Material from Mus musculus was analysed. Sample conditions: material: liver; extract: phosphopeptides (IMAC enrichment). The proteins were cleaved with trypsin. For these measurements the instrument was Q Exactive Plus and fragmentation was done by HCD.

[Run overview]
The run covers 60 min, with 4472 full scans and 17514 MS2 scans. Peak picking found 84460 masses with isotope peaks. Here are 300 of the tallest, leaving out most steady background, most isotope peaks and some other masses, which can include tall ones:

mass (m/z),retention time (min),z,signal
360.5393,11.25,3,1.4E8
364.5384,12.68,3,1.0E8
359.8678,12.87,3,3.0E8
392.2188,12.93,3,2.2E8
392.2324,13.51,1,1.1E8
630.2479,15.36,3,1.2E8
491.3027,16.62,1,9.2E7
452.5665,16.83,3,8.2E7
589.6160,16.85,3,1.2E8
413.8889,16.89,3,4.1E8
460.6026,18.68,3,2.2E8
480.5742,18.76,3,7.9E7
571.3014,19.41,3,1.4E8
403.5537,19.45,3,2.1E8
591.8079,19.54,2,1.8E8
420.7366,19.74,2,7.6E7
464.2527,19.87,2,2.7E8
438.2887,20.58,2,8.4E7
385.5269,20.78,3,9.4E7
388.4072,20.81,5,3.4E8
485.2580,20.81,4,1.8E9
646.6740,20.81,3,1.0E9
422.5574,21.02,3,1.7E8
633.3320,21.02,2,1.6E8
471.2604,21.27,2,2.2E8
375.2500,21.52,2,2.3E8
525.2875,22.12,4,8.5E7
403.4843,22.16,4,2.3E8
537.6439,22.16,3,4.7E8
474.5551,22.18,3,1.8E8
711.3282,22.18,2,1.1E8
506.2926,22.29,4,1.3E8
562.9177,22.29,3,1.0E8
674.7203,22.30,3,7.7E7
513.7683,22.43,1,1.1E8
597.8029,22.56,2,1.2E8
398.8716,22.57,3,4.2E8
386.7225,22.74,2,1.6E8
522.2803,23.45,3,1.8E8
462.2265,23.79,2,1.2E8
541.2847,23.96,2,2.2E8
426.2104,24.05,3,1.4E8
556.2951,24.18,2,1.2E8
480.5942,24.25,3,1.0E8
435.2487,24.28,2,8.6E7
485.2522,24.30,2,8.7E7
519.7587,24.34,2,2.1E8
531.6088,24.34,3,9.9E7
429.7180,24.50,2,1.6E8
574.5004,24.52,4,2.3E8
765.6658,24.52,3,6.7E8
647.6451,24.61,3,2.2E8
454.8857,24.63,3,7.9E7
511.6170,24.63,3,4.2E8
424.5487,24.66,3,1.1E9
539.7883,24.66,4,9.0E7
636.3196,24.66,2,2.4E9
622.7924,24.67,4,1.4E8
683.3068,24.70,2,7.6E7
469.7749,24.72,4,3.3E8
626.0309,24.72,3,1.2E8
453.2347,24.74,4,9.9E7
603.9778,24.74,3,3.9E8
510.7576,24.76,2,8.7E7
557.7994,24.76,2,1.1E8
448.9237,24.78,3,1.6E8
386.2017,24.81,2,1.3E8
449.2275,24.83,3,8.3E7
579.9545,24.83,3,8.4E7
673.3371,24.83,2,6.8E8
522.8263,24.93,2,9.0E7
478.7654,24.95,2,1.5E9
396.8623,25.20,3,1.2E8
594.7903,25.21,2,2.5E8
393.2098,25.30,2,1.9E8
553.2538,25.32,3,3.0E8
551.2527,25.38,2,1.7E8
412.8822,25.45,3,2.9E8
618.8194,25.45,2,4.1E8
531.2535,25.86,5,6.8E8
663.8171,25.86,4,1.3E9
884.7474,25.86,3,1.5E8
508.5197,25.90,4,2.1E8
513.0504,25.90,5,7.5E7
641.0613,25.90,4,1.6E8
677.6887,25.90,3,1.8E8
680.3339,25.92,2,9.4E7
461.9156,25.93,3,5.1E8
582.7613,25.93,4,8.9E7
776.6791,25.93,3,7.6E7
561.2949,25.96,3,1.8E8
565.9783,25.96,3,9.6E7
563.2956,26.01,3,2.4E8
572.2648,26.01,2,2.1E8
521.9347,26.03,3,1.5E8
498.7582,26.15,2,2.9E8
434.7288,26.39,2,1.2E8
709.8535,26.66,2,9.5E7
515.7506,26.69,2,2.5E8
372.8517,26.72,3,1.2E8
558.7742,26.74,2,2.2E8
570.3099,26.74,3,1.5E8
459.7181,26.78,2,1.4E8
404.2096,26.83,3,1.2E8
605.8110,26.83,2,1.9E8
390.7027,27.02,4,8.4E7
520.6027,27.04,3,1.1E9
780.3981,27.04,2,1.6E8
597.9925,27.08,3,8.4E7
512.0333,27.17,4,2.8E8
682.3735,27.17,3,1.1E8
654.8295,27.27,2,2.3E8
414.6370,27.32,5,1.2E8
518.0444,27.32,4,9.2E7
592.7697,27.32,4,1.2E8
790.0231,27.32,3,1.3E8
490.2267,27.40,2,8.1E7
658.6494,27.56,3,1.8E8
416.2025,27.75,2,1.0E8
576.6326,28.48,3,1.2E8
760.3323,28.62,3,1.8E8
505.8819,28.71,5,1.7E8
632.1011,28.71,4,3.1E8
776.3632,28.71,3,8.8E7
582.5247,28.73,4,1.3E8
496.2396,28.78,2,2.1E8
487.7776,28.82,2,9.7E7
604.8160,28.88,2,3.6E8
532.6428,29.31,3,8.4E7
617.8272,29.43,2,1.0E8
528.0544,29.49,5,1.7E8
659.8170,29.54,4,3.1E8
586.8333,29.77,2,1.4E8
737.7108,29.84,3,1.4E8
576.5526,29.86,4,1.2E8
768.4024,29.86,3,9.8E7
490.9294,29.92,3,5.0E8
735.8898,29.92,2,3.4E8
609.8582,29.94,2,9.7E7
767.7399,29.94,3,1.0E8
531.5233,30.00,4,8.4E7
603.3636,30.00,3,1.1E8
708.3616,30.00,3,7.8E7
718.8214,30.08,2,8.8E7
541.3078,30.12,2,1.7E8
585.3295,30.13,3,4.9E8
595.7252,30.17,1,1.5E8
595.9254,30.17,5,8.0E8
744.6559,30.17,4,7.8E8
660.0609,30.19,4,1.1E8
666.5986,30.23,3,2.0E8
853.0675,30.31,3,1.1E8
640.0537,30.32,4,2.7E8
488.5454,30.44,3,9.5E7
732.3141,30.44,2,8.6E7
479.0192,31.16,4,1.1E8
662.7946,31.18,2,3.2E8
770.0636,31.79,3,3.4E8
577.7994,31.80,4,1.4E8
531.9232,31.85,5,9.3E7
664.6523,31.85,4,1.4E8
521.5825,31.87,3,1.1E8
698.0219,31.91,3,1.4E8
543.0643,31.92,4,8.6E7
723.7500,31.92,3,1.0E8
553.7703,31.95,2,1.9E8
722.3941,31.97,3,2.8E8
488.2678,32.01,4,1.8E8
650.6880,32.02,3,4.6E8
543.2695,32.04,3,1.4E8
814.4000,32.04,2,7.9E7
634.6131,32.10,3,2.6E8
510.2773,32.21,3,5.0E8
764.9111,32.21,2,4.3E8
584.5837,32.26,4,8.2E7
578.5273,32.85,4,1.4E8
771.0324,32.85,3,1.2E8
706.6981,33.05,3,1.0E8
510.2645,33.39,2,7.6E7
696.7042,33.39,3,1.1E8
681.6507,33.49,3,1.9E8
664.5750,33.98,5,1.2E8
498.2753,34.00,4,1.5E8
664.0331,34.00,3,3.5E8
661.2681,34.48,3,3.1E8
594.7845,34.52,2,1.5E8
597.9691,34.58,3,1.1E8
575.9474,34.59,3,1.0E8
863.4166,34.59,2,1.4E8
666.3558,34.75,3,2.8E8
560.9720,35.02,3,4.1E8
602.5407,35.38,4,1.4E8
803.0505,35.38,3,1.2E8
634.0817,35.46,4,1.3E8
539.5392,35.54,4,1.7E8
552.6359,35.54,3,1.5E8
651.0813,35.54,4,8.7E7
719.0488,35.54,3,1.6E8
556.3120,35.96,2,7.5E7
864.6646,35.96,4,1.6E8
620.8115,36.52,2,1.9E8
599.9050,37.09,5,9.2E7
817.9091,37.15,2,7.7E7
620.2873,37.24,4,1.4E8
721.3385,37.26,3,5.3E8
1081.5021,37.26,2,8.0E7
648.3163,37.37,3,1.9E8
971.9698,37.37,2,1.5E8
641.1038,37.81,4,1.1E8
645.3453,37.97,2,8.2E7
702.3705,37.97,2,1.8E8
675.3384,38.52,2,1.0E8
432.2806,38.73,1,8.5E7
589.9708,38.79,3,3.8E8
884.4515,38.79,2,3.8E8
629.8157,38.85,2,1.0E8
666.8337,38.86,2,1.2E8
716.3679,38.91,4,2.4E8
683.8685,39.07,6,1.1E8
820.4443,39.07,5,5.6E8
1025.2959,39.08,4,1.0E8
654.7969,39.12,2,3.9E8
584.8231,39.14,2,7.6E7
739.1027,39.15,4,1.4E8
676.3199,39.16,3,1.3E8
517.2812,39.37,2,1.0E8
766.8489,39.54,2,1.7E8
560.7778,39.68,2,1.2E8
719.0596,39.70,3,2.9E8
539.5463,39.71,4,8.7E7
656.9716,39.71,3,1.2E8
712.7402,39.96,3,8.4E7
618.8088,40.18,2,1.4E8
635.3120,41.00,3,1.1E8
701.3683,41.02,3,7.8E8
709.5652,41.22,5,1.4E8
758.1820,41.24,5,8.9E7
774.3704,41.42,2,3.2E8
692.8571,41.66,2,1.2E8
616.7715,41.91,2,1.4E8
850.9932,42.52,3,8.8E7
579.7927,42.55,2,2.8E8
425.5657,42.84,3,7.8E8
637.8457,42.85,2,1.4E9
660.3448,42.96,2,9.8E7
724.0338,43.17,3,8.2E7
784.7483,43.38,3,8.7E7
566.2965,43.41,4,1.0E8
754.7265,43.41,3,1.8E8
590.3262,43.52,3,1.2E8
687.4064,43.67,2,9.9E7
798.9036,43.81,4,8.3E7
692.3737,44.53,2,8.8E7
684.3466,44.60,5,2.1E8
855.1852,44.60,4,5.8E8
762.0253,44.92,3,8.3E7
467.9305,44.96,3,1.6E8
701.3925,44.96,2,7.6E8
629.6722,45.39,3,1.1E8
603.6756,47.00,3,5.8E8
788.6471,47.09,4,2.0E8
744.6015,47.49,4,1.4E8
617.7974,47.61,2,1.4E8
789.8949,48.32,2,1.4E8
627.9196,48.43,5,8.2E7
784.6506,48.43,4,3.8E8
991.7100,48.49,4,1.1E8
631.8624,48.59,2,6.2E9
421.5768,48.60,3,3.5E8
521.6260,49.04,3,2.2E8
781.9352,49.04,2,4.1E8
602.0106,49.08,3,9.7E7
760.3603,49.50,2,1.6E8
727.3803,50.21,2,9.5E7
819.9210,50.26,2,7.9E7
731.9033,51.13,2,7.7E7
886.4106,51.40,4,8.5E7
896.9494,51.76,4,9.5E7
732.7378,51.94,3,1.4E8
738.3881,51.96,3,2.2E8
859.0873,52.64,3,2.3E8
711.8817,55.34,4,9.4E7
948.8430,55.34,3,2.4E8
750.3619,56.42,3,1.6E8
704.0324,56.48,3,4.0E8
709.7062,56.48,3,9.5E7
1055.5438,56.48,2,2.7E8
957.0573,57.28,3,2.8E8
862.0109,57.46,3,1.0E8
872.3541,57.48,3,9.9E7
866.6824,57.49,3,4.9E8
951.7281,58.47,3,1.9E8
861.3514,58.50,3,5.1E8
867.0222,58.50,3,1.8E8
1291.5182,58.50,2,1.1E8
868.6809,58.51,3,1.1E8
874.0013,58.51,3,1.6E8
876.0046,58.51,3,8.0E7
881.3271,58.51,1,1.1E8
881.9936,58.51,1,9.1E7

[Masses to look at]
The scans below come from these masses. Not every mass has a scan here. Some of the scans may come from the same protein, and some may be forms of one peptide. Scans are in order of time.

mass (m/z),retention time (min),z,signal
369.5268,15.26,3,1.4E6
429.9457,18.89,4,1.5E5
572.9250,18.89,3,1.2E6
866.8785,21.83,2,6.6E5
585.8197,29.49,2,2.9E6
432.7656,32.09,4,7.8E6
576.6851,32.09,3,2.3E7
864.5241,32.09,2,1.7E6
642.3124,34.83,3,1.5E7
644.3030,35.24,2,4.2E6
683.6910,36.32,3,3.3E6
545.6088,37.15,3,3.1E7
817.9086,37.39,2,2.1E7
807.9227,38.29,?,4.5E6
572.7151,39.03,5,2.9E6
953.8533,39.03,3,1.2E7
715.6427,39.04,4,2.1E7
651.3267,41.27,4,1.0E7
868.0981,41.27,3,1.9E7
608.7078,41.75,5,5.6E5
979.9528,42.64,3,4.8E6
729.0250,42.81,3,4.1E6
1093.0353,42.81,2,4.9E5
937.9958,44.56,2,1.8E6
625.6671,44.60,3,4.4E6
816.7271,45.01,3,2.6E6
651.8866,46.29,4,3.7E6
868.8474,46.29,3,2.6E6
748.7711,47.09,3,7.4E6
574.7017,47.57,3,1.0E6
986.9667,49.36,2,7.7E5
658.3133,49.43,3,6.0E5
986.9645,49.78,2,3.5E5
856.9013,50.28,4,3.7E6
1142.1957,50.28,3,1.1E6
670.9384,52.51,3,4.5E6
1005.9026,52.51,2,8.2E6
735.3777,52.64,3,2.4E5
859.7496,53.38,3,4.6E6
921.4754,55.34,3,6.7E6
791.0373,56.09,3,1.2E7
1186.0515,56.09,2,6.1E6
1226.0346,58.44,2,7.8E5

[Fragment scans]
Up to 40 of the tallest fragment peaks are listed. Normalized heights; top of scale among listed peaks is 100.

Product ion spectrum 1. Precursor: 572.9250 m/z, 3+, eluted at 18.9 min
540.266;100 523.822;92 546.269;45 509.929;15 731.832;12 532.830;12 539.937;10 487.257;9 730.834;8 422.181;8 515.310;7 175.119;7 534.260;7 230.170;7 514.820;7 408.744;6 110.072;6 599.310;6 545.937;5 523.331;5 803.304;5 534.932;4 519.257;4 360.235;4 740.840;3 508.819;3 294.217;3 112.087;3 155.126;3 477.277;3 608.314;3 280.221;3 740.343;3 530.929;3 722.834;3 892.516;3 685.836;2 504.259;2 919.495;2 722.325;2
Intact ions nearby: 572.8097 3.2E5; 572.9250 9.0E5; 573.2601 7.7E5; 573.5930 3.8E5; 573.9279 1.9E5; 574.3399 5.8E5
Ions assigned: y1 at 175.119, y3 at 422.181, y6 at 803.304, b1^2 at 294.217, b3-H3PO4^2 at 408.744, b4-H3PO4^2 at 477.277, b6-H3PO4^2 at 599.310, b8-H3PO4^2 at 722.834, precursor-H3PO4^3 at 540.266, H immonium at 110.072, R-NH3 immonium at 112.087, whole tag at 230.170
Top candidate: (+229.16)-K(+229.16)C(+57.02)S(+79.97)HEDC(+57.02)SR (confidence 0.99)

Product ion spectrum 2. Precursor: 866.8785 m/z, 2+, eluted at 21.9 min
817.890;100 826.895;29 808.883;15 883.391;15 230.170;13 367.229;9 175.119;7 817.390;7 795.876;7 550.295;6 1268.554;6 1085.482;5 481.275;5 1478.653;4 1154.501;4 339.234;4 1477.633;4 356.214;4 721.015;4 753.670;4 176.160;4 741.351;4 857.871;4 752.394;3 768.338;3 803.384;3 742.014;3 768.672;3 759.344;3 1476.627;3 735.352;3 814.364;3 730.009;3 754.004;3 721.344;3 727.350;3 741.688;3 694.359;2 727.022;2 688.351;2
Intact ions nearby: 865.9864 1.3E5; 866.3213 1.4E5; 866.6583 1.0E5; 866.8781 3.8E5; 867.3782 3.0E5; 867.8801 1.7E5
Ions assigned: none
Top candidate: unknown

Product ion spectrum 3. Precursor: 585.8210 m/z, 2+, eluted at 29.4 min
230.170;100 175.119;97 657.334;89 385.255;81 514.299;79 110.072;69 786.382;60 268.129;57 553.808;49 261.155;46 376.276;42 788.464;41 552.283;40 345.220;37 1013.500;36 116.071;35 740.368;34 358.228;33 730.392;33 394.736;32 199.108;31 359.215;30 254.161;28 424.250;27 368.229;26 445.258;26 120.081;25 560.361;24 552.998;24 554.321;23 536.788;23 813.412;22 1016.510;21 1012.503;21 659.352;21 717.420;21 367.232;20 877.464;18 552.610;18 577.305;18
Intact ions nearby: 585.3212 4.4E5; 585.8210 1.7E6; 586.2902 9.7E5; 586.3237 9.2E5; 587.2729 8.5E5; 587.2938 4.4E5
Ions assigned: y1 at 175.119, y3 at 385.255, y4 at 514.299, y7 at 813.412, b1 at 358.228, b2 at 445.258, b4 at 657.334, b5 at 786.382, y3-NH3 at 368.229, precursor-NH3^2 at 577.305, whole tag at 230.170
Top candidate: (+229.16)-QSPDEPLR (confidence 0.75)

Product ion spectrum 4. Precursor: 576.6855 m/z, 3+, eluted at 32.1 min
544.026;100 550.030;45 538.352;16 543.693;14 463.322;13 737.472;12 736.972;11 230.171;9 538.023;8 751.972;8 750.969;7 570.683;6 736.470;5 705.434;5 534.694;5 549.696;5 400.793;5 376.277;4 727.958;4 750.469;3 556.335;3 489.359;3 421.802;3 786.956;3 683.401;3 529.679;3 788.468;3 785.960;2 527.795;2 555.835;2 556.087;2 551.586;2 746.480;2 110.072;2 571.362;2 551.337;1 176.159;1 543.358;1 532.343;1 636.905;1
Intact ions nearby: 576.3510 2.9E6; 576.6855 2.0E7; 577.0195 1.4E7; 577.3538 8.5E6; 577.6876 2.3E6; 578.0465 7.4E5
Ions assigned: y1 at 376.277, y2 at 489.359, y4 at 705.434, b3^2 at 421.802, y5-H3PO4 at 788.468, b4-H3PO4^2 at 463.322, b6-H3PO4^2 at 571.362, precursor-H3PO4^3 at 544.026, precursor-H2O^3 at 570.683, whole tag at 230.171
Top candidate: (+229.16)-K(+229.16)VRT(+79.97)SELK(+229.16) (confidence 0.85)

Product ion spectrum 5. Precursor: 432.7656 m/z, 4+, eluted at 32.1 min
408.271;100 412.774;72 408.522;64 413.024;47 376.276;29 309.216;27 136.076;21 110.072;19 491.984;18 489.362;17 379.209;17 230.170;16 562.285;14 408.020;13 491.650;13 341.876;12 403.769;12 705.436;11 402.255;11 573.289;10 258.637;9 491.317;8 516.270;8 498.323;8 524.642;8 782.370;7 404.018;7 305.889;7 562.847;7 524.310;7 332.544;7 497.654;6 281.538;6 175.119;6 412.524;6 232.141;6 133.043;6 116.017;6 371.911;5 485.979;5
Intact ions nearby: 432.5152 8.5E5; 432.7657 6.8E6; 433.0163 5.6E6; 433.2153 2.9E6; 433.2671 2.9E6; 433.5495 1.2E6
Ions assigned: y1 at 376.276, y2 at 489.362, y4 at 705.436, b3^3 at 281.538, b4^3 at 341.876, precursor-H3PO4^4 at 408.271, whole tag at 230.170, precursor-H3PO4^4+i at 408.522
Top candidate: (+229.16)-K(+229.16)VRT(+79.97)SELK(+229.16) (confidence 0.40) / (+229.16)-K(+229.16)VRTS(+79.97)ELK(+229.16) (confidence 0.10)

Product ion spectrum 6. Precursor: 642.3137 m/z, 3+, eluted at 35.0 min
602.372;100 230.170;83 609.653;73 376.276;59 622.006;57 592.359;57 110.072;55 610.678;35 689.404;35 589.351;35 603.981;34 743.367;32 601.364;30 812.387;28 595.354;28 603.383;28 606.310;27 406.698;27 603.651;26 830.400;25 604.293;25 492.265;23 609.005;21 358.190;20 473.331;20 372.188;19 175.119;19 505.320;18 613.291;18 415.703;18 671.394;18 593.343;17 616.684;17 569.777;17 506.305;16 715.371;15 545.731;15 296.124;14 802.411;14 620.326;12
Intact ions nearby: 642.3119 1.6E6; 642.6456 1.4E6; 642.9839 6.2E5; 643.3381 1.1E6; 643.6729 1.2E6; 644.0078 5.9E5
Ions assigned: y1 at 376.276, b6 at 743.367, b6^2 at 372.188, b7-H3PO4 at 812.387, b7-H3PO4^2 at 406.698, a6 at 715.371, precursor-H3PO4^3 at 609.653, whole tag at 230.170
Top candidate: (+42.01)-MGERARS(+79.97)PDIEQGK(+229.16) (confidence 0.25)

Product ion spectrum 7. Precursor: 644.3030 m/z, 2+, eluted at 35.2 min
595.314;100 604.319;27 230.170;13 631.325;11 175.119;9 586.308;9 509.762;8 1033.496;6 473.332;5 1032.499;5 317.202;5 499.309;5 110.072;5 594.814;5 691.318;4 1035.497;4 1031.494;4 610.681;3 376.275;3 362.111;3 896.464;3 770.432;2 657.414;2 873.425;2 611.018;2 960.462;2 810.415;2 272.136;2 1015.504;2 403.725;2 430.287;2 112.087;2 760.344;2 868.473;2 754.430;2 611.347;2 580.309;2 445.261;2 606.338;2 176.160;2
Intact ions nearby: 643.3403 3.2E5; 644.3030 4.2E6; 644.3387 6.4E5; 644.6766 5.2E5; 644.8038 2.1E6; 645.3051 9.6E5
Ions assigned: y1 at 175.119, y6 at 691.318, b1 at 317.202, b2 at 430.287, y2-NH3 at 272.136, y7-H3PO4 at 760.344, y8-H3PO4 at 873.425, b3-H3PO4 at 499.309, b6-H3PO4 at 770.432, b8-H3PO4 at 1015.504, precursor-H3PO4^2 at 595.314, R-NH3 immonium at 112.087, whole tag at 230.170
Top candidate: (+229.16)-SIS(+79.97)SPSMNR (confidence 0.98)

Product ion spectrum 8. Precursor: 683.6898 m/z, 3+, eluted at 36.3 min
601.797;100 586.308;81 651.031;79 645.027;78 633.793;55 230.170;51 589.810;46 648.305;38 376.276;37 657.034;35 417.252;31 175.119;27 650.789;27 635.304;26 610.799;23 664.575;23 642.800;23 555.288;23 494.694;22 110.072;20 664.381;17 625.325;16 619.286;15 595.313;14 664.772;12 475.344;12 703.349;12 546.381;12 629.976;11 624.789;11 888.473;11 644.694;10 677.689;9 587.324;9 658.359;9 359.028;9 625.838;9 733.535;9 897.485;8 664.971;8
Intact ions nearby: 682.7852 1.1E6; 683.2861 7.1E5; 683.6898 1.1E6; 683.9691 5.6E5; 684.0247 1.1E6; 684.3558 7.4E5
Ions assigned: y1 at 376.276, y2 at 475.344, y3 at 546.381, b3^2 at 417.252, b6^2 at 589.810, b7^2 at 625.325, b9-H3PO4^2 at 703.349, precursor-H3PO4^3 at 651.031, precursor-H2O^3 at 677.689, whole tag at 230.170
Top candidate: (+229.16)-K(+229.16)MDETDASS(+79.97)AVK(+229.16) (confidence 0.55) / (+229.16)-K(+229.16)MDETDAS(+79.97)SAVK(+229.16) (confidence 0.40)

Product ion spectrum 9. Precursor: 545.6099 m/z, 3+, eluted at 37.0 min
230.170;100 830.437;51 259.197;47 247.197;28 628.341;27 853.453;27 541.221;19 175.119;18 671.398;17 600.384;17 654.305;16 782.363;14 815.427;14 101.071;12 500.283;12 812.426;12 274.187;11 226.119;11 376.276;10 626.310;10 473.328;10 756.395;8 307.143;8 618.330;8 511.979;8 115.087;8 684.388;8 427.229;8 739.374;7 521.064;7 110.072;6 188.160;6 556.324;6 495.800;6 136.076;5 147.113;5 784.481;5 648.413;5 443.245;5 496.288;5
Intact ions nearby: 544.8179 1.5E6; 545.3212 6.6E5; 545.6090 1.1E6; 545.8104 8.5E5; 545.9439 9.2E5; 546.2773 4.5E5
Ions assigned: y1 at 175.119, y2 at 274.187, y4 at 500.283, y6 at 628.341, y7 at 756.395, y8 at 853.453, y8^2 at 427.229, b3 at 541.221, b4 at 654.305, b5 at 782.363, y7-NH3 at 739.374, b3-H3PO4 at 443.245, b4-H3PO4 at 556.324, b5-H3PO4 at 684.388, a4 at 626.310, int GAP at 226.119, Q immonium at 101.071, whole tag at 230.170
Top candidate: (+229.16)-SS(+79.97)GLQPQGAPEVR (confidence 0.60) / (+229.16)-S(+79.97)SGLQPQGAPEVR (confidence 0.40)

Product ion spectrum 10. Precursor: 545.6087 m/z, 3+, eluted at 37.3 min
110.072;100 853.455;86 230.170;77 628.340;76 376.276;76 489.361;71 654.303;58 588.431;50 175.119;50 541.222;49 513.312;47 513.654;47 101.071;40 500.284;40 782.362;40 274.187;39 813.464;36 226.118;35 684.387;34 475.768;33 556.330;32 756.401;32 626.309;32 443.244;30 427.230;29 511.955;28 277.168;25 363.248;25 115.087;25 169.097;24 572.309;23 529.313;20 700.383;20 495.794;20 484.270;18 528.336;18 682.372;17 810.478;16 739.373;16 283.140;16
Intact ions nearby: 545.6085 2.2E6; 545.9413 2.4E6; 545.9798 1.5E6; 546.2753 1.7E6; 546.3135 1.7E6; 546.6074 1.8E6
Ions assigned: y1 at 175.119, y2 at 274.187, y4 at 500.284, y6 at 628.340, y7 at 756.401, y8 at 853.455, y8^2 at 427.230, b3 at 541.222, b4 at 654.303, b5 at 782.362, y7-NH3 at 739.373, b3-H3PO4 at 443.244, b4-H3PO4 at 556.330, b5-H3PO4 at 684.387, a4 at 626.309, int GAP at 226.118, int PQG at 283.140, Q immonium at 101.071, whole tag at 230.170
Top candidate: (+229.16)-SS(+79.97)GLQPQGAPEVR (confidence 0.75) / (+229.16)-S(+79.97)SGLQPQGAPEVR (confidence 0.20)

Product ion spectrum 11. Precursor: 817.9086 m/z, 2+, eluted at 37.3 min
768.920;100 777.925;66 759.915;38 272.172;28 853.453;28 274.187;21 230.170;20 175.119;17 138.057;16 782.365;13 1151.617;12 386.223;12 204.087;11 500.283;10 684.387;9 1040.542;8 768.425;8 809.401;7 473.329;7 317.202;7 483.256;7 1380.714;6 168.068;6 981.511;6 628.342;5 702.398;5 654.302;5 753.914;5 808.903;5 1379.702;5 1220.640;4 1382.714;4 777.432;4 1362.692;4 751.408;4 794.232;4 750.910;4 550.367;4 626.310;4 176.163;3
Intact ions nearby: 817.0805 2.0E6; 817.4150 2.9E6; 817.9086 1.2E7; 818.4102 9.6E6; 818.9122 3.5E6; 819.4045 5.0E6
Ions assigned: y1 at 175.119, y2 at 274.187, y4 at 500.283, y6 at 628.342, y8 at 853.453, y9 at 981.511, y11 at 1151.617, b1 at 317.202, b4 at 654.302, b5 at 782.365, y4-NH3 at 483.256, y12-H3PO4 at 1220.640, b2-H3PO4 at 386.223, b5-H3PO4 at 684.387, a4 at 626.310, precursor-H3PO4^2 at 768.920, precursor-H2O^2 at 808.903, precursor-NH3^2 at 809.401, whole tag at 230.170
Top candidate: (+229.16)-SS(+79.97)GLQPQGAPEVR (confidence 0.99)

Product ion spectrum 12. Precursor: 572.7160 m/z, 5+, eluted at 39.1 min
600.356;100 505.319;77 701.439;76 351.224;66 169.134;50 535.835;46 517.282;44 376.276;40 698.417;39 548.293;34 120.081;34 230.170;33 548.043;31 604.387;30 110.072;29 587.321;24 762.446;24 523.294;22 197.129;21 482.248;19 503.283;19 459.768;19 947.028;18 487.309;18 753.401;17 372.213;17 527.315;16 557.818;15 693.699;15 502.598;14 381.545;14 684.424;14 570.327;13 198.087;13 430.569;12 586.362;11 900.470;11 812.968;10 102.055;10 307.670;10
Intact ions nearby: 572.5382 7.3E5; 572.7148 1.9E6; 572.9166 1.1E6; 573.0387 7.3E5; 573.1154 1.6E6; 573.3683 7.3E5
Ions assigned: y1 at 376.276, y2 at 505.319, y3 at 604.387, y4 at 701.439, y4^2 at 351.224, b3 at 517.282, b6^2 at 535.835, b7^2 at 600.356, b9^2 at 698.417, b10^2 at 762.446, b11^2 at 812.968, y2-H2O at 487.309, b14-H3PO4^2 at 947.028, int PV-CO at 169.134, int PV at 197.129, E immonium at 102.055, whole tag at 230.170
Top candidate: (+229.16)-ASEPVK(+229.16)EPVQTAQS(+79.97)PAPVEK(+229.16) (confidence 0.98)

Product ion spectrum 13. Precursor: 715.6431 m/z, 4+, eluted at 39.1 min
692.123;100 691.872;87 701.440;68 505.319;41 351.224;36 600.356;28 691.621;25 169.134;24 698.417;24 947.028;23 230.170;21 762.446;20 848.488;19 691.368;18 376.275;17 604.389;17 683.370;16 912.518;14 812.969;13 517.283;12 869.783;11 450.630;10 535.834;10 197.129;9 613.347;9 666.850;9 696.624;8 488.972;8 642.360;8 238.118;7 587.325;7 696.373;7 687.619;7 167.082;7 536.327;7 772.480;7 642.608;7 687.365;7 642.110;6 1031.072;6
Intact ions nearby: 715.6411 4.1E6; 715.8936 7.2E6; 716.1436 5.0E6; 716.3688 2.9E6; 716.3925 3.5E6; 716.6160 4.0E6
Same neutral mass as scan 12, in a different charge state and at about the same time. Recurring here: that scan's b9^2, b10^2, b11^2, y1, y2, y3, y4 and y4^2.
Ions assigned: y1 at 376.275, y2 at 505.319, y3 at 604.389, y4 at 701.440, y4^2 at 351.224, y5 at 772.480, b3 at 517.283, b6^2 at 535.834, b7^2 at 600.356, b9^2 at 698.417, b10^2 at 762.446, b11^2 at 812.969, b12^2 at 848.488, b13^2 at 912.518, b14-H3PO4^2 at 947.028, b16-H3PO4^2 at 1031.072, int PV-CO at 169.134, int PV at 197.129, whole tag at 230.170
Top candidate: (+229.16)-ASEPVK(+229.16)EPVQTAQS(+79.97)PAPVEK(+229.16) (confidence 0.99)

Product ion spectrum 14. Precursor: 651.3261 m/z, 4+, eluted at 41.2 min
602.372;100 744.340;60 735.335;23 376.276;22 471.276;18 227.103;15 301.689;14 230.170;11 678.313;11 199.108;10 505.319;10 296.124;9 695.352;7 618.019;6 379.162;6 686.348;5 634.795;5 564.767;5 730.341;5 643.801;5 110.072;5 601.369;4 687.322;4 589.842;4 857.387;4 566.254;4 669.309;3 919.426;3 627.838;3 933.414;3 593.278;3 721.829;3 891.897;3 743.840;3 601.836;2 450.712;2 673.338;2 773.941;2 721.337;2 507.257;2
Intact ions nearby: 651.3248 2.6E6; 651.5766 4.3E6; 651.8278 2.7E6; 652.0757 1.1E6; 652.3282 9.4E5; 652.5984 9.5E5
Ions assigned: y1 at 376.276, y2 at 505.319, y3 at 602.372, y3^2 at 301.689, b6^2 at 450.712, b7^2 at 507.257, b8^2 at 564.767, b9^2 at 593.278, b10^2 at 643.801, b11^2 at 687.322, b12^2 at 744.340, b14^2 at 857.387, b3-H3PO4 at 471.276, b10-H2O^2 at 634.795, b11-H2O^2 at 678.313, b12-H3PO4^2 at 695.352, b12-H2O^2 at 735.335, b15-H2O^2 at 891.897, int PE-CO at 199.108, int PE at 227.103, H immonium at 110.072, whole tag at 230.170
Top candidate: (+229.16)-ATS(+79.97)PPHLDGTSNPESTVPEK(+229.16) (confidence 0.90) / (+229.16)-AT(+79.97)SPPHLDGTSNPESTVPEK(+229.16) (confidence 0.10)

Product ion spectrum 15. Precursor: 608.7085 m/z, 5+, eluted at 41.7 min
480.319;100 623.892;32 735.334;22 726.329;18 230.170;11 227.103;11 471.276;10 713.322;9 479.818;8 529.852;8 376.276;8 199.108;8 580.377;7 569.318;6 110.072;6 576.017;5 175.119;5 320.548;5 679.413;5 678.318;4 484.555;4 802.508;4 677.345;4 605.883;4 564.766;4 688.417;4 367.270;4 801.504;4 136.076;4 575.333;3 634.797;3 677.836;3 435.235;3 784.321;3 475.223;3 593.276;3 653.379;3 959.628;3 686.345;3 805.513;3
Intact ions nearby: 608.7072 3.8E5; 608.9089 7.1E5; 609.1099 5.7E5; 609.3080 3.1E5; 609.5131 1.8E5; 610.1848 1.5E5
Against scan 14, this peptide measures about 437.23 Da heavier. Shared peaks include that scan's b8^2, b9^2 and y1.
Ions assigned: y1 at 376.276, y2^2 at 367.270, y4 at 959.628, y4^2 at 480.319, y4^3 at 320.548, y5^2 at 529.852, y6^2 at 580.377, y7^2 at 623.892, y8^2 at 688.417, b8^2 at 564.766, b9^2 at 593.276, b12^2 at 784.321, y8-H2O^2 at 679.413, b3-H3PO4 at 471.276, b10-H3PO4^2 at 634.797, b11-H3PO4^2 at 678.318, b12-H3PO4^2 at 735.334, int PE-CO at 199.108, int PE at 227.103, H immonium at 110.072, whole tag at 230.170
Top candidate: (+229.16)-ATS(+79.97)PPHLDGT(+79.97)SNPESTVPEK(+229.16)K(+229.16) (confidence 0.60) / (+229.16)-ATS(+79.97)PPHLDGTS(+79.97)NPESTVPEK(+229.16)K(+229.16) (confidence 0.25) / (+229.16)-AT(+79.97)SPPHLDGT(+79.97)SNPESTVPEK(+229.16)K(+229.16) (confidence 0.05)

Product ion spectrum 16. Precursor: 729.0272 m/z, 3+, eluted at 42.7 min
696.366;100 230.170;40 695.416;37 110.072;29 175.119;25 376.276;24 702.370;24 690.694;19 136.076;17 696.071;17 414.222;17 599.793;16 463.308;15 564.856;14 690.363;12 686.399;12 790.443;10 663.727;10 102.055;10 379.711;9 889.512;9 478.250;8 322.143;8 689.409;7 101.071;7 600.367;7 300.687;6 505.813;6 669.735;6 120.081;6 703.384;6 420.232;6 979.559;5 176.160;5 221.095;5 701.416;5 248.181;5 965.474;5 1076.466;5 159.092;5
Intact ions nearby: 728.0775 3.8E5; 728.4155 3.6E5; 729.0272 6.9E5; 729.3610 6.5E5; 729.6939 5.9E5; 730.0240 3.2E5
Ions assigned: y1 at 175.119, y7 at 790.443, y8 at 889.512, b4^2 at 379.711, b5-H3PO4^2 at 414.222, b6-H3PO4^2 at 478.250, b8-H3PO4^2 at 599.793, precursor-H3PO4^3 at 696.366, Q immonium at 101.071, E immonium at 102.055, W immonium at 159.092, whole tag at 230.170
Top candidate: (+229.16)-GRWES(+79.97)QQDVSQTLVSR (confidence 0.90)

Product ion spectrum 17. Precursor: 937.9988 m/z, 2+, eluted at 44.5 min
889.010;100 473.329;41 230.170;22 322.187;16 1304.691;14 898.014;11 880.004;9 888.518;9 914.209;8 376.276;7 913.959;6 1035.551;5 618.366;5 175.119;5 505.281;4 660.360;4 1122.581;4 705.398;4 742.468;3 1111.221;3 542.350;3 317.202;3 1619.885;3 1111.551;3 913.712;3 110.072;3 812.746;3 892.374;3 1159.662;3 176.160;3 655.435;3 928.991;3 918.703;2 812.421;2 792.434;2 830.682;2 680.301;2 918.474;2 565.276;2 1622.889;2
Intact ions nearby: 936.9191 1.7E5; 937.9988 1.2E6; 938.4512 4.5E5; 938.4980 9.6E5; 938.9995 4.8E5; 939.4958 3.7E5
Ions assigned: y1 at 376.276, y2 at 473.329, b1 at 317.202, b3 at 505.281, b4 at 618.366, b5 at 705.398, b6 at 792.434, b9 at 1035.551, b10 at 1122.581, y3-H3PO4 at 542.350, y4-H3PO4 at 655.435, y5-H3PO4 at 742.468, y10-H3PO4 at 1159.662, b8-H2O at 918.474, b12-H3PO4 at 1304.691, precursor-H3PO4^2 at 889.010, precursor-H2O^2 at 928.991, whole tag at 230.170
Top candidate: (+229.16)-SSTLSSGSVSLS(+79.97)PK(+229.16) (confidence 0.99)

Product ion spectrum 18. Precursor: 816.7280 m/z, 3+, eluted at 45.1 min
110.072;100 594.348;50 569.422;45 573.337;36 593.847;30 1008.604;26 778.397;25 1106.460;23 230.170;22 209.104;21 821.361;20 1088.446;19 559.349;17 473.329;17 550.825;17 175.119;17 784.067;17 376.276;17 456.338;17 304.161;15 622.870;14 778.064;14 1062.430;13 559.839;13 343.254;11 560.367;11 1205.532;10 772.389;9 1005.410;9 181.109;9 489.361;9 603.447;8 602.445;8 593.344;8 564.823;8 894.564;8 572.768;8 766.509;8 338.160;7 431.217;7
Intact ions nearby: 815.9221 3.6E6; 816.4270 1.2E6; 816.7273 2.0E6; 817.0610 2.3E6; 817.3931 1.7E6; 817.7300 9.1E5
Ions assigned: y1 at 175.119, y2 at 304.161, y7 at 821.361, b1 at 343.254, b2 at 456.338, b3 at 569.422, b6 at 894.564, b7 at 1008.604, b8^2 at 573.337, b9^2 at 622.870, y9-H3PO4 at 1005.410, y10-H3PO4 at 1106.460, y11-H3PO4 at 1205.532, b8-NH3^2 at 564.823, precursor-H3PO4^3 at 784.067, H immonium at 110.072, whole tag at 230.170
Top candidate: (+229.16)-ILLPNNNHVTS(+79.97)DTGETEER (confidence 0.90) / (+229.16)-ILLPNNNHVT(+79.97)SDTGETEER (confidence 0.05)

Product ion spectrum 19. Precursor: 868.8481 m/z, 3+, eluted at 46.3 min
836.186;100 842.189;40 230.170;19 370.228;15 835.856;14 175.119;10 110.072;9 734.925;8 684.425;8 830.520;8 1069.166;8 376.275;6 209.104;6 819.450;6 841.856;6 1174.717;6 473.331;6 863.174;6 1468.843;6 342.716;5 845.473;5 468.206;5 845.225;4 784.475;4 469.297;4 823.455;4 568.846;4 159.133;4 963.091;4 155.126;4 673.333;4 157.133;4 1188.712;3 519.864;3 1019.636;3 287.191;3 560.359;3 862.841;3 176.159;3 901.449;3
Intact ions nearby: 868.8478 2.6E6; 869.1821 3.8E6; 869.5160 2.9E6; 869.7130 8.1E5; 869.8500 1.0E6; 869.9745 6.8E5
Ions assigned: y1 at 175.119, y6 at 673.333, y8 at 901.449, y11 at 1468.843, y11^2 at 734.925, y13^2 at 963.091, y14^2 at 1019.636, y15^2 at 1069.166, b1 at 287.191, b2 at 468.206, b6^2 at 568.846, b2-H3PO4 at 370.228, b3-H3PO4 at 469.297, precursor-H3PO4^3 at 836.186, precursor-H2O^3 at 862.841, precursor-NH3^3 at 863.174, whole tag at 230.170
Top candidate: (+229.16)-GT(+79.97)VIK(+229.16)VPLK(+229.16)VEQANNAR (confidence 0.99)

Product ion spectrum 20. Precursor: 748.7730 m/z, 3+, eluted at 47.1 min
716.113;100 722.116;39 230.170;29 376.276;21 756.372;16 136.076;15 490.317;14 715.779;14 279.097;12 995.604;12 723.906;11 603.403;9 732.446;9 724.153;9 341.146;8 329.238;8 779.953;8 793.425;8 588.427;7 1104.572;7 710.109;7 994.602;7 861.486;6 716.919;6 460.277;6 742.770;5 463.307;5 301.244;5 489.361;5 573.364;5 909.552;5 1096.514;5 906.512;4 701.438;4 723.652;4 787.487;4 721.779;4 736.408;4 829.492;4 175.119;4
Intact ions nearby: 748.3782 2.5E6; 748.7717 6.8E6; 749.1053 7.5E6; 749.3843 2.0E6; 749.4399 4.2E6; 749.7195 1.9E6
Ions assigned: y1 at 376.276, y2 at 489.361, y3 at 588.427, b1 at 329.238, b2 at 460.277, b3 at 573.364, y12-H3PO4^2 at 787.487, y14-H3PO4^2 at 909.552, b12-H3PO4^2 at 779.953, b13-H3PO4^2 at 829.492, a1 at 301.244, precursor-H3PO4^3 at 716.113, precursor-H2O^3 at 742.770, whole tag at 230.170
Top candidate: (+229.16)-VMLTT(+79.97)AGGTK(+229.16)GTVIK(+229.16) (confidence 0.30) / (+229.16)-VMLT(+79.97)TAGGTK(+229.16)GTVIK(+229.16) (confidence 0.20) / (+229.16)-VMLTTAGGTK(+229.16)GT(+79.97)VIK(+229.16) (confidence 0.20) / (+229.16)-VMLTTAGGT(+79.97)K(+229.16)GTVIK(+229.16) (confidence 0.15)

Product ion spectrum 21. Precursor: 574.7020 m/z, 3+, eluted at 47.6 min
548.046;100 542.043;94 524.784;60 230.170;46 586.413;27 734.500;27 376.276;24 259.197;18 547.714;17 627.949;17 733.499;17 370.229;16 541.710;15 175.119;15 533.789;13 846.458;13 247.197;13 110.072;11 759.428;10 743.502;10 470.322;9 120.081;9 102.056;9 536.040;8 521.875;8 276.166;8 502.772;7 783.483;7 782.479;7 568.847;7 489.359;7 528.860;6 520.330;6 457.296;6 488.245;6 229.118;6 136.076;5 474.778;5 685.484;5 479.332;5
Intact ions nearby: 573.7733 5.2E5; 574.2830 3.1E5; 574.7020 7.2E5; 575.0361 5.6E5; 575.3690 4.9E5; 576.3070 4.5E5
Compared with scan 19, the neutral mass is about 882.44 Da lighter. Shared peaks include that scan's b6^2. Moved by the same mass, divided by the ion's charge: scan 19's y11 to 586.413 (y3 here), y13^2 to 521.875 (y5^2 here), y15^2 to 627.949 (y7^2 here).
Ions assigned: y1 at 376.276, y2 at 489.359, y3 at 586.413, y4 at 685.484, y5^2 at 521.875, y7^2 at 627.949, b6^2 at 568.847, b2-H3PO4 at 370.229, b5-H3PO4^2 at 470.322, a1 at 259.197, precursor-H3PO4^3 at 542.043, whole tag at 230.170
Top candidate: (+229.16)-GT(+79.97)VIK(+229.16)VPLK(+229.16) (confidence 0.99)

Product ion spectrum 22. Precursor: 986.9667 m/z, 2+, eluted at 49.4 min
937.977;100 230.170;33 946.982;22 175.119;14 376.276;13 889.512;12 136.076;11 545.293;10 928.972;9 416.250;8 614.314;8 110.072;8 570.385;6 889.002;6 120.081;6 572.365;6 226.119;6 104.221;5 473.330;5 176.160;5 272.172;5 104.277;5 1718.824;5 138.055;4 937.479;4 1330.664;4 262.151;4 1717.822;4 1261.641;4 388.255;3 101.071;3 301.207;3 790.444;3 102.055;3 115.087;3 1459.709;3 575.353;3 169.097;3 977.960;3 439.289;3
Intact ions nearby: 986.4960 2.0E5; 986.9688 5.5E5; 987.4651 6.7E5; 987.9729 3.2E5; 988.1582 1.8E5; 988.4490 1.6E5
Compared with scan 16, the neutral mass is about 212.14 Da lighter. The peaks in common include that scan's y1, y7 and y8.
Ions assigned: y1 at 175.119, y2 at 262.151, y5 at 575.353, y7 at 790.444, y8 at 889.512, y11 at 1261.641, b1 at 416.250, b2 at 545.293, y12-H3PO4 at 1330.664, y13-H3PO4 at 1459.709, b3-H3PO4 at 614.314, a1 at 388.255, precursor-H3PO4^2 at 937.977, precursor-H2O^2 at 977.960, Q immonium at 101.071, E immonium at 102.055, whole tag at 230.170
Top candidate: (+229.16)-WES(+79.97)Q(+0.98)QDVSQTLVSR (confidence 0.50) / (+229.16)-WES(+79.97)QQ(+0.98)DVSQTLVSR (confidence 0.40)

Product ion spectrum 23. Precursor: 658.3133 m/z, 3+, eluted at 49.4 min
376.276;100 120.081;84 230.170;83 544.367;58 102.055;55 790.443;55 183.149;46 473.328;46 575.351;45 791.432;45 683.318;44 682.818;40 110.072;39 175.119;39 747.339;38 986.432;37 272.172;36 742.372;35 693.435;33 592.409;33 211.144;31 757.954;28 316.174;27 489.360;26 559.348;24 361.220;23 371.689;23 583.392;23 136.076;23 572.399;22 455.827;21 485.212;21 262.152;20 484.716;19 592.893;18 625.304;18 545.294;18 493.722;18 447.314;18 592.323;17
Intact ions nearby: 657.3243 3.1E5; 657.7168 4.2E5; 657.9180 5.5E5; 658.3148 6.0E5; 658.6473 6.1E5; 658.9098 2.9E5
Ions assigned: y1 at 175.119, y2 at 262.152, y3 at 361.220, y5 at 575.351, y7 at 790.443, b2 at 545.294, b4-H3PO4 at 742.372, E immonium at 102.055, whole tag at 230.170
Top candidate: (+229.16)-WES(+79.97)QQ(+0.98)DVSQTLVSR (confidence 0.70) / (+229.16)-WES(+79.97)QQDVSQTLVSR isolated at M+1 (confidence 0.15)

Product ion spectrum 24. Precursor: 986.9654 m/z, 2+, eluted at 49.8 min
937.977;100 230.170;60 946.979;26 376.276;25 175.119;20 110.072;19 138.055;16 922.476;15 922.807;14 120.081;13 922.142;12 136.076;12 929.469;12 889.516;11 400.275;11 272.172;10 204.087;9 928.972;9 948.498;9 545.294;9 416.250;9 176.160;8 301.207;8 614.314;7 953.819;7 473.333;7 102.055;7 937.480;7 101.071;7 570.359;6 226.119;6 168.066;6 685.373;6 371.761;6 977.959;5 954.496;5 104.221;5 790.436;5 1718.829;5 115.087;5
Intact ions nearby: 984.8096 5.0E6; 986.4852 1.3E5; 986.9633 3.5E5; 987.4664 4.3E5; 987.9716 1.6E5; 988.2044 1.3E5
Ions assigned: y1 at 175.119, y7 at 790.436, y8 at 889.516, b1 at 416.250, b2 at 545.294, b3-H3PO4 at 614.314, precursor-H3PO4^2 at 937.480, precursor-NH3^2 at 977.959, Q immonium at 101.071, E immonium at 102.055, whole tag at 230.170, precursor-H3PO4^2+i at 937.977
Top candidate: (+229.16)-WES(+79.97)QQDVSQTLVSR isolated at M+1 (confidence 0.60) / (+229.16)-WES(+79.97)Q(+0.98)QDVSQTLVSR (confidence 0.15) / (+229.16)-WES(+79.97)QQ(+0.98)DVSQTLVSR (confidence 0.15)

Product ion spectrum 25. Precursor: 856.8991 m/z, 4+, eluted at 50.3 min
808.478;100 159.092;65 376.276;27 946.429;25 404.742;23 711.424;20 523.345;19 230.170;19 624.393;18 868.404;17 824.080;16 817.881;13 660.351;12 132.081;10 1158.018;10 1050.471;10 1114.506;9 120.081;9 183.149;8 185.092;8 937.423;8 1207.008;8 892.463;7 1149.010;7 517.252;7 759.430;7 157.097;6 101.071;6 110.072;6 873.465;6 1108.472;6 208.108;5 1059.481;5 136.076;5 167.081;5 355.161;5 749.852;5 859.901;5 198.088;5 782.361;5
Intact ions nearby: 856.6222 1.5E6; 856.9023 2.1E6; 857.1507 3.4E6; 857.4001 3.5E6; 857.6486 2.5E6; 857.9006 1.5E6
Ions assigned: y1 at 376.276, y2 at 523.345, y3 at 624.393, y4 at 711.424, y5 at 808.478, y5^2 at 404.742, b7 at 1050.471, b11^2 at 782.361, b12^2 at 817.881, b13^2 at 868.404, b17^2 at 1108.472, b15-H3PO4^2 at 946.429, b17-H3PO4^2 at 1059.481, b19-H2O^2 at 1207.008, int PS-CO at 157.097, int PS-H2O at 167.081, int PS at 185.092, int PEQ at 355.161, Q immonium at 101.071, F immonium at 120.081, W immonium at 159.092, whole tag at 230.170
Top candidate: (+229.16)-MESTEENEDRLATSS(+79.97)PEQSWPSTFK(+229.16) (confidence 0.80) / (+229.16)-MESTEENEDRLATS(+79.97)SPEQSWPSTFK(+229.16) (confidence 0.10)

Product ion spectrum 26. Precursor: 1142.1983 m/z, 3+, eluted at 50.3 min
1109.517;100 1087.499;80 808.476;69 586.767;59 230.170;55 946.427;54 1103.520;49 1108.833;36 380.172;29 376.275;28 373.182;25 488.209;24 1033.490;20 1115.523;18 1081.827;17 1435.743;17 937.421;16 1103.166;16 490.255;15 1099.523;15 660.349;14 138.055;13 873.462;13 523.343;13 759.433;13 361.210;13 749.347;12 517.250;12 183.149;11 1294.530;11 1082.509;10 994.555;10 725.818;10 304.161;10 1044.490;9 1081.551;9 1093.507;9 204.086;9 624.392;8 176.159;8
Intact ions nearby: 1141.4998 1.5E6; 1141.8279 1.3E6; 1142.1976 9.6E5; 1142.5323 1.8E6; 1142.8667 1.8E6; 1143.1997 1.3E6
Ions assigned: y1 at 376.275, y2 at 523.343, y3 at 624.392, y5 at 808.476, y6 at 994.555, y10 at 1435.743, b1 at 361.210, b2 at 490.255, b9 at 1294.530, b10^2 at 725.818, b15-H3PO4^2 at 946.427, whole tag at 230.170
Top candidate: (+229.16)-MESTEENEDRLATSS(+79.97)PEQSWPSTFK(+229.16) (confidence 0.80) / (+229.16)-MESTEENEDRLATS(+79.97)SPEQSWPSTFK(+229.16) (confidence 0.05)

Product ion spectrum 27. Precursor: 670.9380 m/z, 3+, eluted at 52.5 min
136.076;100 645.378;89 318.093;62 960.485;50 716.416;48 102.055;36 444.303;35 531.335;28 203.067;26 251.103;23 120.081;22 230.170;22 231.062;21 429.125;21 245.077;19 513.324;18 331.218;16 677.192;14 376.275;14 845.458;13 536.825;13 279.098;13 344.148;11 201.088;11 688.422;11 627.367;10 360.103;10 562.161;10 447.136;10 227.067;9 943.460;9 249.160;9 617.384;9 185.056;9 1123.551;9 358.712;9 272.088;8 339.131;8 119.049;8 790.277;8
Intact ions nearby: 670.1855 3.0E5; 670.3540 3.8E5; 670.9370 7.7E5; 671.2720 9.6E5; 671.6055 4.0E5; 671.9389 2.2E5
Ions assigned: b1 at 331.218, b2 at 444.303, b3 at 531.335, b4 at 645.378, b5 at 716.416, b6 at 845.458, b7 at 960.485, b8 at 1123.551, y2-H3PO4 at 203.067, y3-H3PO4 at 318.093, y4-H3PO4 at 447.136, y5-H3PO4 at 562.161, y6-H3PO4 at 677.192, y7-H3PO4 at 790.277, b3-H2O at 513.324, b4-H2O at 627.367, b7-NH3 at 943.460, a4 at 617.384, a5 at 688.422, int AE at 201.088, int ED-H2O at 227.067, int DD at 231.062, int ED at 245.077, int DY-CO at 251.103, int DY at 279.098, int LDD at 344.148, int DDE at 360.103, E immonium at 102.055, Y immonium at 136.076, whole tag at 230.170
Top candidate: (+229.16)-TLSNAEDYLDDEDS(+79.97)D (confidence 0.99)

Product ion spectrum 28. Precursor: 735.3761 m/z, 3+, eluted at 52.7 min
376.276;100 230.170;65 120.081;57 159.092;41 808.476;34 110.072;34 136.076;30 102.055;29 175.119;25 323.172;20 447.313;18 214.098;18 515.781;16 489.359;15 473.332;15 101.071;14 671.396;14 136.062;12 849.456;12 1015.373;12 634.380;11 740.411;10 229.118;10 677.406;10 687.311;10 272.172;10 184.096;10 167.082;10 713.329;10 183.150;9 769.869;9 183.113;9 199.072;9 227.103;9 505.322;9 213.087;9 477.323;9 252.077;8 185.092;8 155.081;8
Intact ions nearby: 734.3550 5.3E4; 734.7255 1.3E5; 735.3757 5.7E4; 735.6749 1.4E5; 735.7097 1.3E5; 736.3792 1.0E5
Ions assigned: y1 at 376.276, y5 at 808.476, b5-H3PO4 at 671.396, Q immonium at 101.071, E immonium at 102.055, F immonium at 120.081, W immonium at 159.092, whole tag at 230.170
Top candidate: (+229.16)-LATSS(+79.97)PEQSWPSTFK(+229.16) (confidence 0.40) / (+229.16)-LATS(+79.97)SPEQSWPSTFK(+229.16) (confidence 0.15)

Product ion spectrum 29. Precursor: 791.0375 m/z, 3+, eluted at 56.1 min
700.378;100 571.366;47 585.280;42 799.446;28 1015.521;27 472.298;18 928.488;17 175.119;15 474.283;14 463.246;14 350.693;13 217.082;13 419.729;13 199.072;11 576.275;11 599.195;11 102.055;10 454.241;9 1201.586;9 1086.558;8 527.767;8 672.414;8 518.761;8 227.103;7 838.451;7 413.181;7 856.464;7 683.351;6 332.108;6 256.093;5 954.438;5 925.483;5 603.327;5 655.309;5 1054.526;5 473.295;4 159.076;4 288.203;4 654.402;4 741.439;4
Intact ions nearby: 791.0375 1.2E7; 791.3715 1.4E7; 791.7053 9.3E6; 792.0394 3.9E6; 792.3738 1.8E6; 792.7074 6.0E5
Ions assigned: y1 at 175.119, y2 at 288.203, y3 at 474.283, y4 at 603.327, y5 at 700.378, y5^2 at 350.693, y6 at 799.446, y7 at 928.488, y8 at 1015.521, y9 at 1086.558, y10 at 1201.586, b2 at 472.298, b3 at 571.366, b4 at 672.414, b6 at 954.438, y5-NH3 at 683.351, b4-H2O at 654.402, b5-H3PO4 at 741.439, b6-H3PO4 at 856.464, int AS at 159.076, int SE-H2O at 199.072, int SE at 217.082, int PE at 227.103, int DSE at 332.108, int PEW at 413.181, E immonium at 102.055
Top candidate: (+229.16)-LEVTS(+79.97)DSEDASEVPEWLR (confidence 0.95)

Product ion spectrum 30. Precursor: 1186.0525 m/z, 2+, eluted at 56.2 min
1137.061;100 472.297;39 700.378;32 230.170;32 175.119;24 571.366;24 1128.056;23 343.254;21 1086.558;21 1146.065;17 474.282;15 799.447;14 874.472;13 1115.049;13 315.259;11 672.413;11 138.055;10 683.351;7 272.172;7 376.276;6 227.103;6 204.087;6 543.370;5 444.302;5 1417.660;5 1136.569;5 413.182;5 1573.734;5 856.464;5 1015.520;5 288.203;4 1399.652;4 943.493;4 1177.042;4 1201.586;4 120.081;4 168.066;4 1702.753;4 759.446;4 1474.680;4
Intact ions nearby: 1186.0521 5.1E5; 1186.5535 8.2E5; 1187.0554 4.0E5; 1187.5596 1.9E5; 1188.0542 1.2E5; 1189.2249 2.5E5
The same neutral mass as scan 29, at another charge and at about the same time. A modification may sit on another residue here, which would move the fragments between the two sites. Shared peaks include that scan's y1, y2, y3, y5, y6, y8, y9 and y10.
Ions assigned: y1 at 175.119, y2 at 288.203, y3 at 474.282, y5 at 700.378, y6 at 799.447, y8 at 1015.520, y9 at 1086.558, y10 at 1201.586, b1 at 343.254, b2 at 472.297, b3 at 571.366, b4 at 672.413, b5 at 759.446, b6 at 874.472, y5-NH3 at 683.351, y12-H3PO4 at 1399.652, y15-H3PO4 at 1702.753, b6-H2O at 856.464, b7-H3PO4 at 943.493, b12-H3PO4 at 1474.680, b13-H3PO4 at 1573.734, a1 at 315.259, a2 at 444.302, a3 at 543.370, precursor-H3PO4^2 at 1137.061, precursor-H2O^2 at 1177.042, int PE at 227.103, int PEW at 413.182, whole tag at 230.170
Top candidate: (+229.16)-LEVTSDS(+79.97)EDASEVPEWLR (confidence 0.98)

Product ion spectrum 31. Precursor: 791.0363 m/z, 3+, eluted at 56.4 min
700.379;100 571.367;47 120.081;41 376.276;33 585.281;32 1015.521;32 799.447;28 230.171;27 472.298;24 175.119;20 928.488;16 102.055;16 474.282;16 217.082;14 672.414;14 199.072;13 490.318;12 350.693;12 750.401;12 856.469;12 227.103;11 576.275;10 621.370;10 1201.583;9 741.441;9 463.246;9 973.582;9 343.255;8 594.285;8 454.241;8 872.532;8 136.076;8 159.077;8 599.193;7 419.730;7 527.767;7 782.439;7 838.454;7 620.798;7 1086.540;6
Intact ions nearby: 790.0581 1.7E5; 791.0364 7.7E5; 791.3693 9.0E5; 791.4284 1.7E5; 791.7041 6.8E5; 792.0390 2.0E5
The same neutral mass as scan 30, in a different charge state and at about the same time. A modification may sit on another residue here, which would move the fragments between the two sites. The peaks in common include scan 30's b3, b4, y1, y3, y5, y6, y8 and y10.
Ions assigned: y1 at 175.119, y3 at 474.282, y5 at 700.379, y5^2 at 350.693, y6 at 799.447, y7 at 928.488, y8 at 1015.521, y10 at 1201.583, b1 at 343.255, b2 at 472.298, b3 at 571.367, b4 at 672.414, b5-H3PO4 at 741.441, b6-H3PO4 at 856.469, int AS at 159.077, int SE-H2O at 199.072, int SE at 217.082, int PE at 227.103, E immonium at 102.055, whole tag at 230.171
Top candidate: (+229.16)-LEVTS(+79.97)DSEDASEVPEWLR (confidence 0.75) / (+229.16)-LEVTSDS(+79.97)EDASEVPEWLR (confidence 0.25)

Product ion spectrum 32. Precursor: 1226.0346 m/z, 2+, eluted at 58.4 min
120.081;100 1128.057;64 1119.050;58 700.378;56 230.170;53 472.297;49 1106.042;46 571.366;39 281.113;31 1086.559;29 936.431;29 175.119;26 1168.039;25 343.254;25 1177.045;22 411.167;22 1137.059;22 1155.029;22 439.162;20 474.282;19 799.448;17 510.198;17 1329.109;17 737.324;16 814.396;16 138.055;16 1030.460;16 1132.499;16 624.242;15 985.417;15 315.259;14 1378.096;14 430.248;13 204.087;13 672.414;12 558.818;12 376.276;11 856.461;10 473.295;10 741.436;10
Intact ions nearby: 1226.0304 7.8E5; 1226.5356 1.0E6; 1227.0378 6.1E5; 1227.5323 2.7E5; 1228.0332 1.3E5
Relative to scan 29, the neutral mass is about 79.96 Da heavier. Shared peaks include scan 29's b2, b3, b4, y1, y3, y5, y6 and y9.
Ions assigned: y1 at 175.119, y3 at 474.282, y5 at 700.378, y6 at 799.448, y9 at 1086.559, b1 at 343.254, b2 at 472.297, b3 at 571.366, b4 at 672.414, b5-H3PO4 at 741.436, b6-H3PO4 at 856.461, b6-H2O at 936.431, a1 at 315.259, precursor-H3PO4^2 at 1177.045, whole tag at 230.170
Top candidate: (+229.16)-LEVTS(+79.97)DS(+79.97)EDASEVPEWLR (confidence 0.95)

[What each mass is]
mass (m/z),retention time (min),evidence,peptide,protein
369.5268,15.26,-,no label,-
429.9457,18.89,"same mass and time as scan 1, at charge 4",(+229.16)-K(+229.16)C(+57.02)S(+79.97)HEDC(+57.02)SR,Pml
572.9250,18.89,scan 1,(+229.16)-K(+229.16)C(+57.02)S(+79.97)HEDC(+57.02)SR,Pml
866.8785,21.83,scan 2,no label,-
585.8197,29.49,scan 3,(+229.16)-QSPDEPLR (uncertain),"Tardbp, if the peptide is right"
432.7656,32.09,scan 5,(+229.16)-K(+229.16)VRT(+79.97)SELK(+229.16) (only a guess),"Kif13b, if the peptide is right"
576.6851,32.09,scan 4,(+229.16)-K(+229.16)VRT(+79.97)SELK(+229.16),Kif13b
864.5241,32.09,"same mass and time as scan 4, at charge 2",(+229.16)-K(+229.16)VRT(+79.97)SELK(+229.16),Kif13b
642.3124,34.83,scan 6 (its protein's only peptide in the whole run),(+42.01)-MGERARS(+79.97)PDIEQGK(+229.16) (only a guess),"Lca5, if the peptide is right (rests on one peptide)"
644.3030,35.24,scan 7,(+229.16)-SIS(+79.97)SPSMNR,Kif13b
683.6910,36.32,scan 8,(+229.16)-K(+229.16)MDETDASS(+79.97)AVK(+229.16) (site uncertain),Tardbp
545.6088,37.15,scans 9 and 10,(+229.16)-SS(+79.97)GLQPQGAPEVR (site uncertain),Kif13b
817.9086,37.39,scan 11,(+229.16)-SS(+79.97)GLQPQGAPEVR,Kif13b
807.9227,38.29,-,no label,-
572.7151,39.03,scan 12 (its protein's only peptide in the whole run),(+229.16)-ASEPVK(+229.16)EPVQTAQS(+79.97)PAPVEK(+229.16),Scaf8 (rests on one peptide)
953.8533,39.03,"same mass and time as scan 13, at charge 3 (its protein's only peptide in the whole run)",(+229.16)-ASEPVK(+229.16)EPVQTAQS(+79.97)PAPVEK(+229.16),Scaf8 (rests on one peptide)
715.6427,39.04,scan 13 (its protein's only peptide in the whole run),(+229.16)-ASEPVK(+229.16)EPVQTAQS(+79.97)PAPVEK(+229.16),Scaf8 (rests on one peptide)
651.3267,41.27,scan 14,(+229.16)-ATS(+79.97)PPHLDGTSNPESTVPEK(+229.16) (site uncertain),Pml
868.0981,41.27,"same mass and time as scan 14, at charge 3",(+229.16)-ATS(+79.97)PPHLDGTSNPESTVPEK(+229.16) (site uncertain),Pml
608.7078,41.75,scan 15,(+229.16)-ATS(+79.97)PPHLDGT(+79.97)SNPESTVPEK(+229.16)K(+229.16) (site uncertain),Pml
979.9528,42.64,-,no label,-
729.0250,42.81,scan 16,(+229.16)-GRWES(+79.97)QQDVSQTLVSR,Kif13b
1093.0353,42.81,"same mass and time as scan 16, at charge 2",(+229.16)-GRWES(+79.97)QQDVSQTLVSR,Kif13b
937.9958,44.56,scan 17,(+229.16)-SSTLSSGSVSLS(+79.97)PK(+229.16),Tbx3
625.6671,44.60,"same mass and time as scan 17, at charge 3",(+229.16)-SSTLSSGSVSLS(+79.97)PK(+229.16),Tbx3
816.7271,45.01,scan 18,(+229.16)-ILLPNNNHVTS(+79.97)DTGETEER (site uncertain),Pml
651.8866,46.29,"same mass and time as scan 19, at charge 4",(+229.16)-GT(+79.97)VIK(+229.16)VPLK(+229.16)VEQANNAR,Myo6
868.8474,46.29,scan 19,(+229.16)-GT(+79.97)VIK(+229.16)VPLK(+229.16)VEQANNAR,Myo6
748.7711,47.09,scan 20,(+229.16)-VMLTT(+79.97)AGGTK(+229.16)GTVIK(+229.16) (site uncertain),Myo6
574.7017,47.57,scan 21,(+229.16)-GT(+79.97)VIK(+229.16)VPLK(+229.16),Myo6
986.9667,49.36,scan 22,(+229.16)-WES(+79.97)Q(+0.98)QDVSQTLVSR (uncertain),Kif13b
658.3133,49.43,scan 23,(+229.16)-WES(+79.97)QQ(+0.98)DVSQTLVSR (uncertain),Kif13b
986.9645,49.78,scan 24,(+229.16)-WES(+79.97)QQDVSQTLVSR isolated at M+1 (uncertain),Kif13b
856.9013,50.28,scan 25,(+229.16)-MESTEENEDRLATSS(+79.97)PEQSWPSTFK(+229.16) (site uncertain),Pml
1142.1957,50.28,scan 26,(+229.16)-MESTEENEDRLATSS(+79.97)PEQSWPSTFK(+229.16) (site uncertain),Pml
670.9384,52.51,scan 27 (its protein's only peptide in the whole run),(+229.16)-TLSNAEDYLDDEDS(+79.97)D,Ostf1 (rests on one peptide)
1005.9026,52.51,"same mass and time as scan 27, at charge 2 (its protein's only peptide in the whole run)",(+229.16)-TLSNAEDYLDDEDS(+79.97)D,Ostf1 (rests on one peptide)
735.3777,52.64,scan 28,(+229.16)-LATSS(+79.97)PEQSWPSTFK(+229.16) (only a guess),"Pml, if the peptide is right"
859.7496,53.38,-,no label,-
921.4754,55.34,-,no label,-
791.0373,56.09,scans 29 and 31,(+229.16)-LEVTS(+79.97)DSEDASEVPEWLR,Kif13b
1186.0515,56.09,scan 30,(+229.16)-LEVTSDS(+79.97)EDASEVPEWLR,Kif13b
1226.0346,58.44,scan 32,(+229.16)-LEVTS(+79.97)DS(+79.97)EDASEVPEWLR,Kif13b

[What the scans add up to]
- Scans 1, 14, 15, 18, 25 and 26: 5 peptides of Protein PML (Pml, Q60953). These scans cover residues 488-496 and 501-565 of its 885 residues. Scan 28 may belong here too.
- Scans 4, 7, 9, 10, 11, 16, 22, 23, 24, 29, 30, 31 and 32: 6 peptides of Kinesin family member 13B (Kif13b, A0A286YCV9). These scans cover residues 1378-1386, 1405-1420, 1664-1671, 1705-1722 and 1798-1810 of its 1847 residues. Scan 5 may belong here too.
- Scans 19, 20 and 21: 3 peptides of Unconventional myosin-VI (Myo6, Q64331). These scans cover residues 394-420 of its 1262 residues.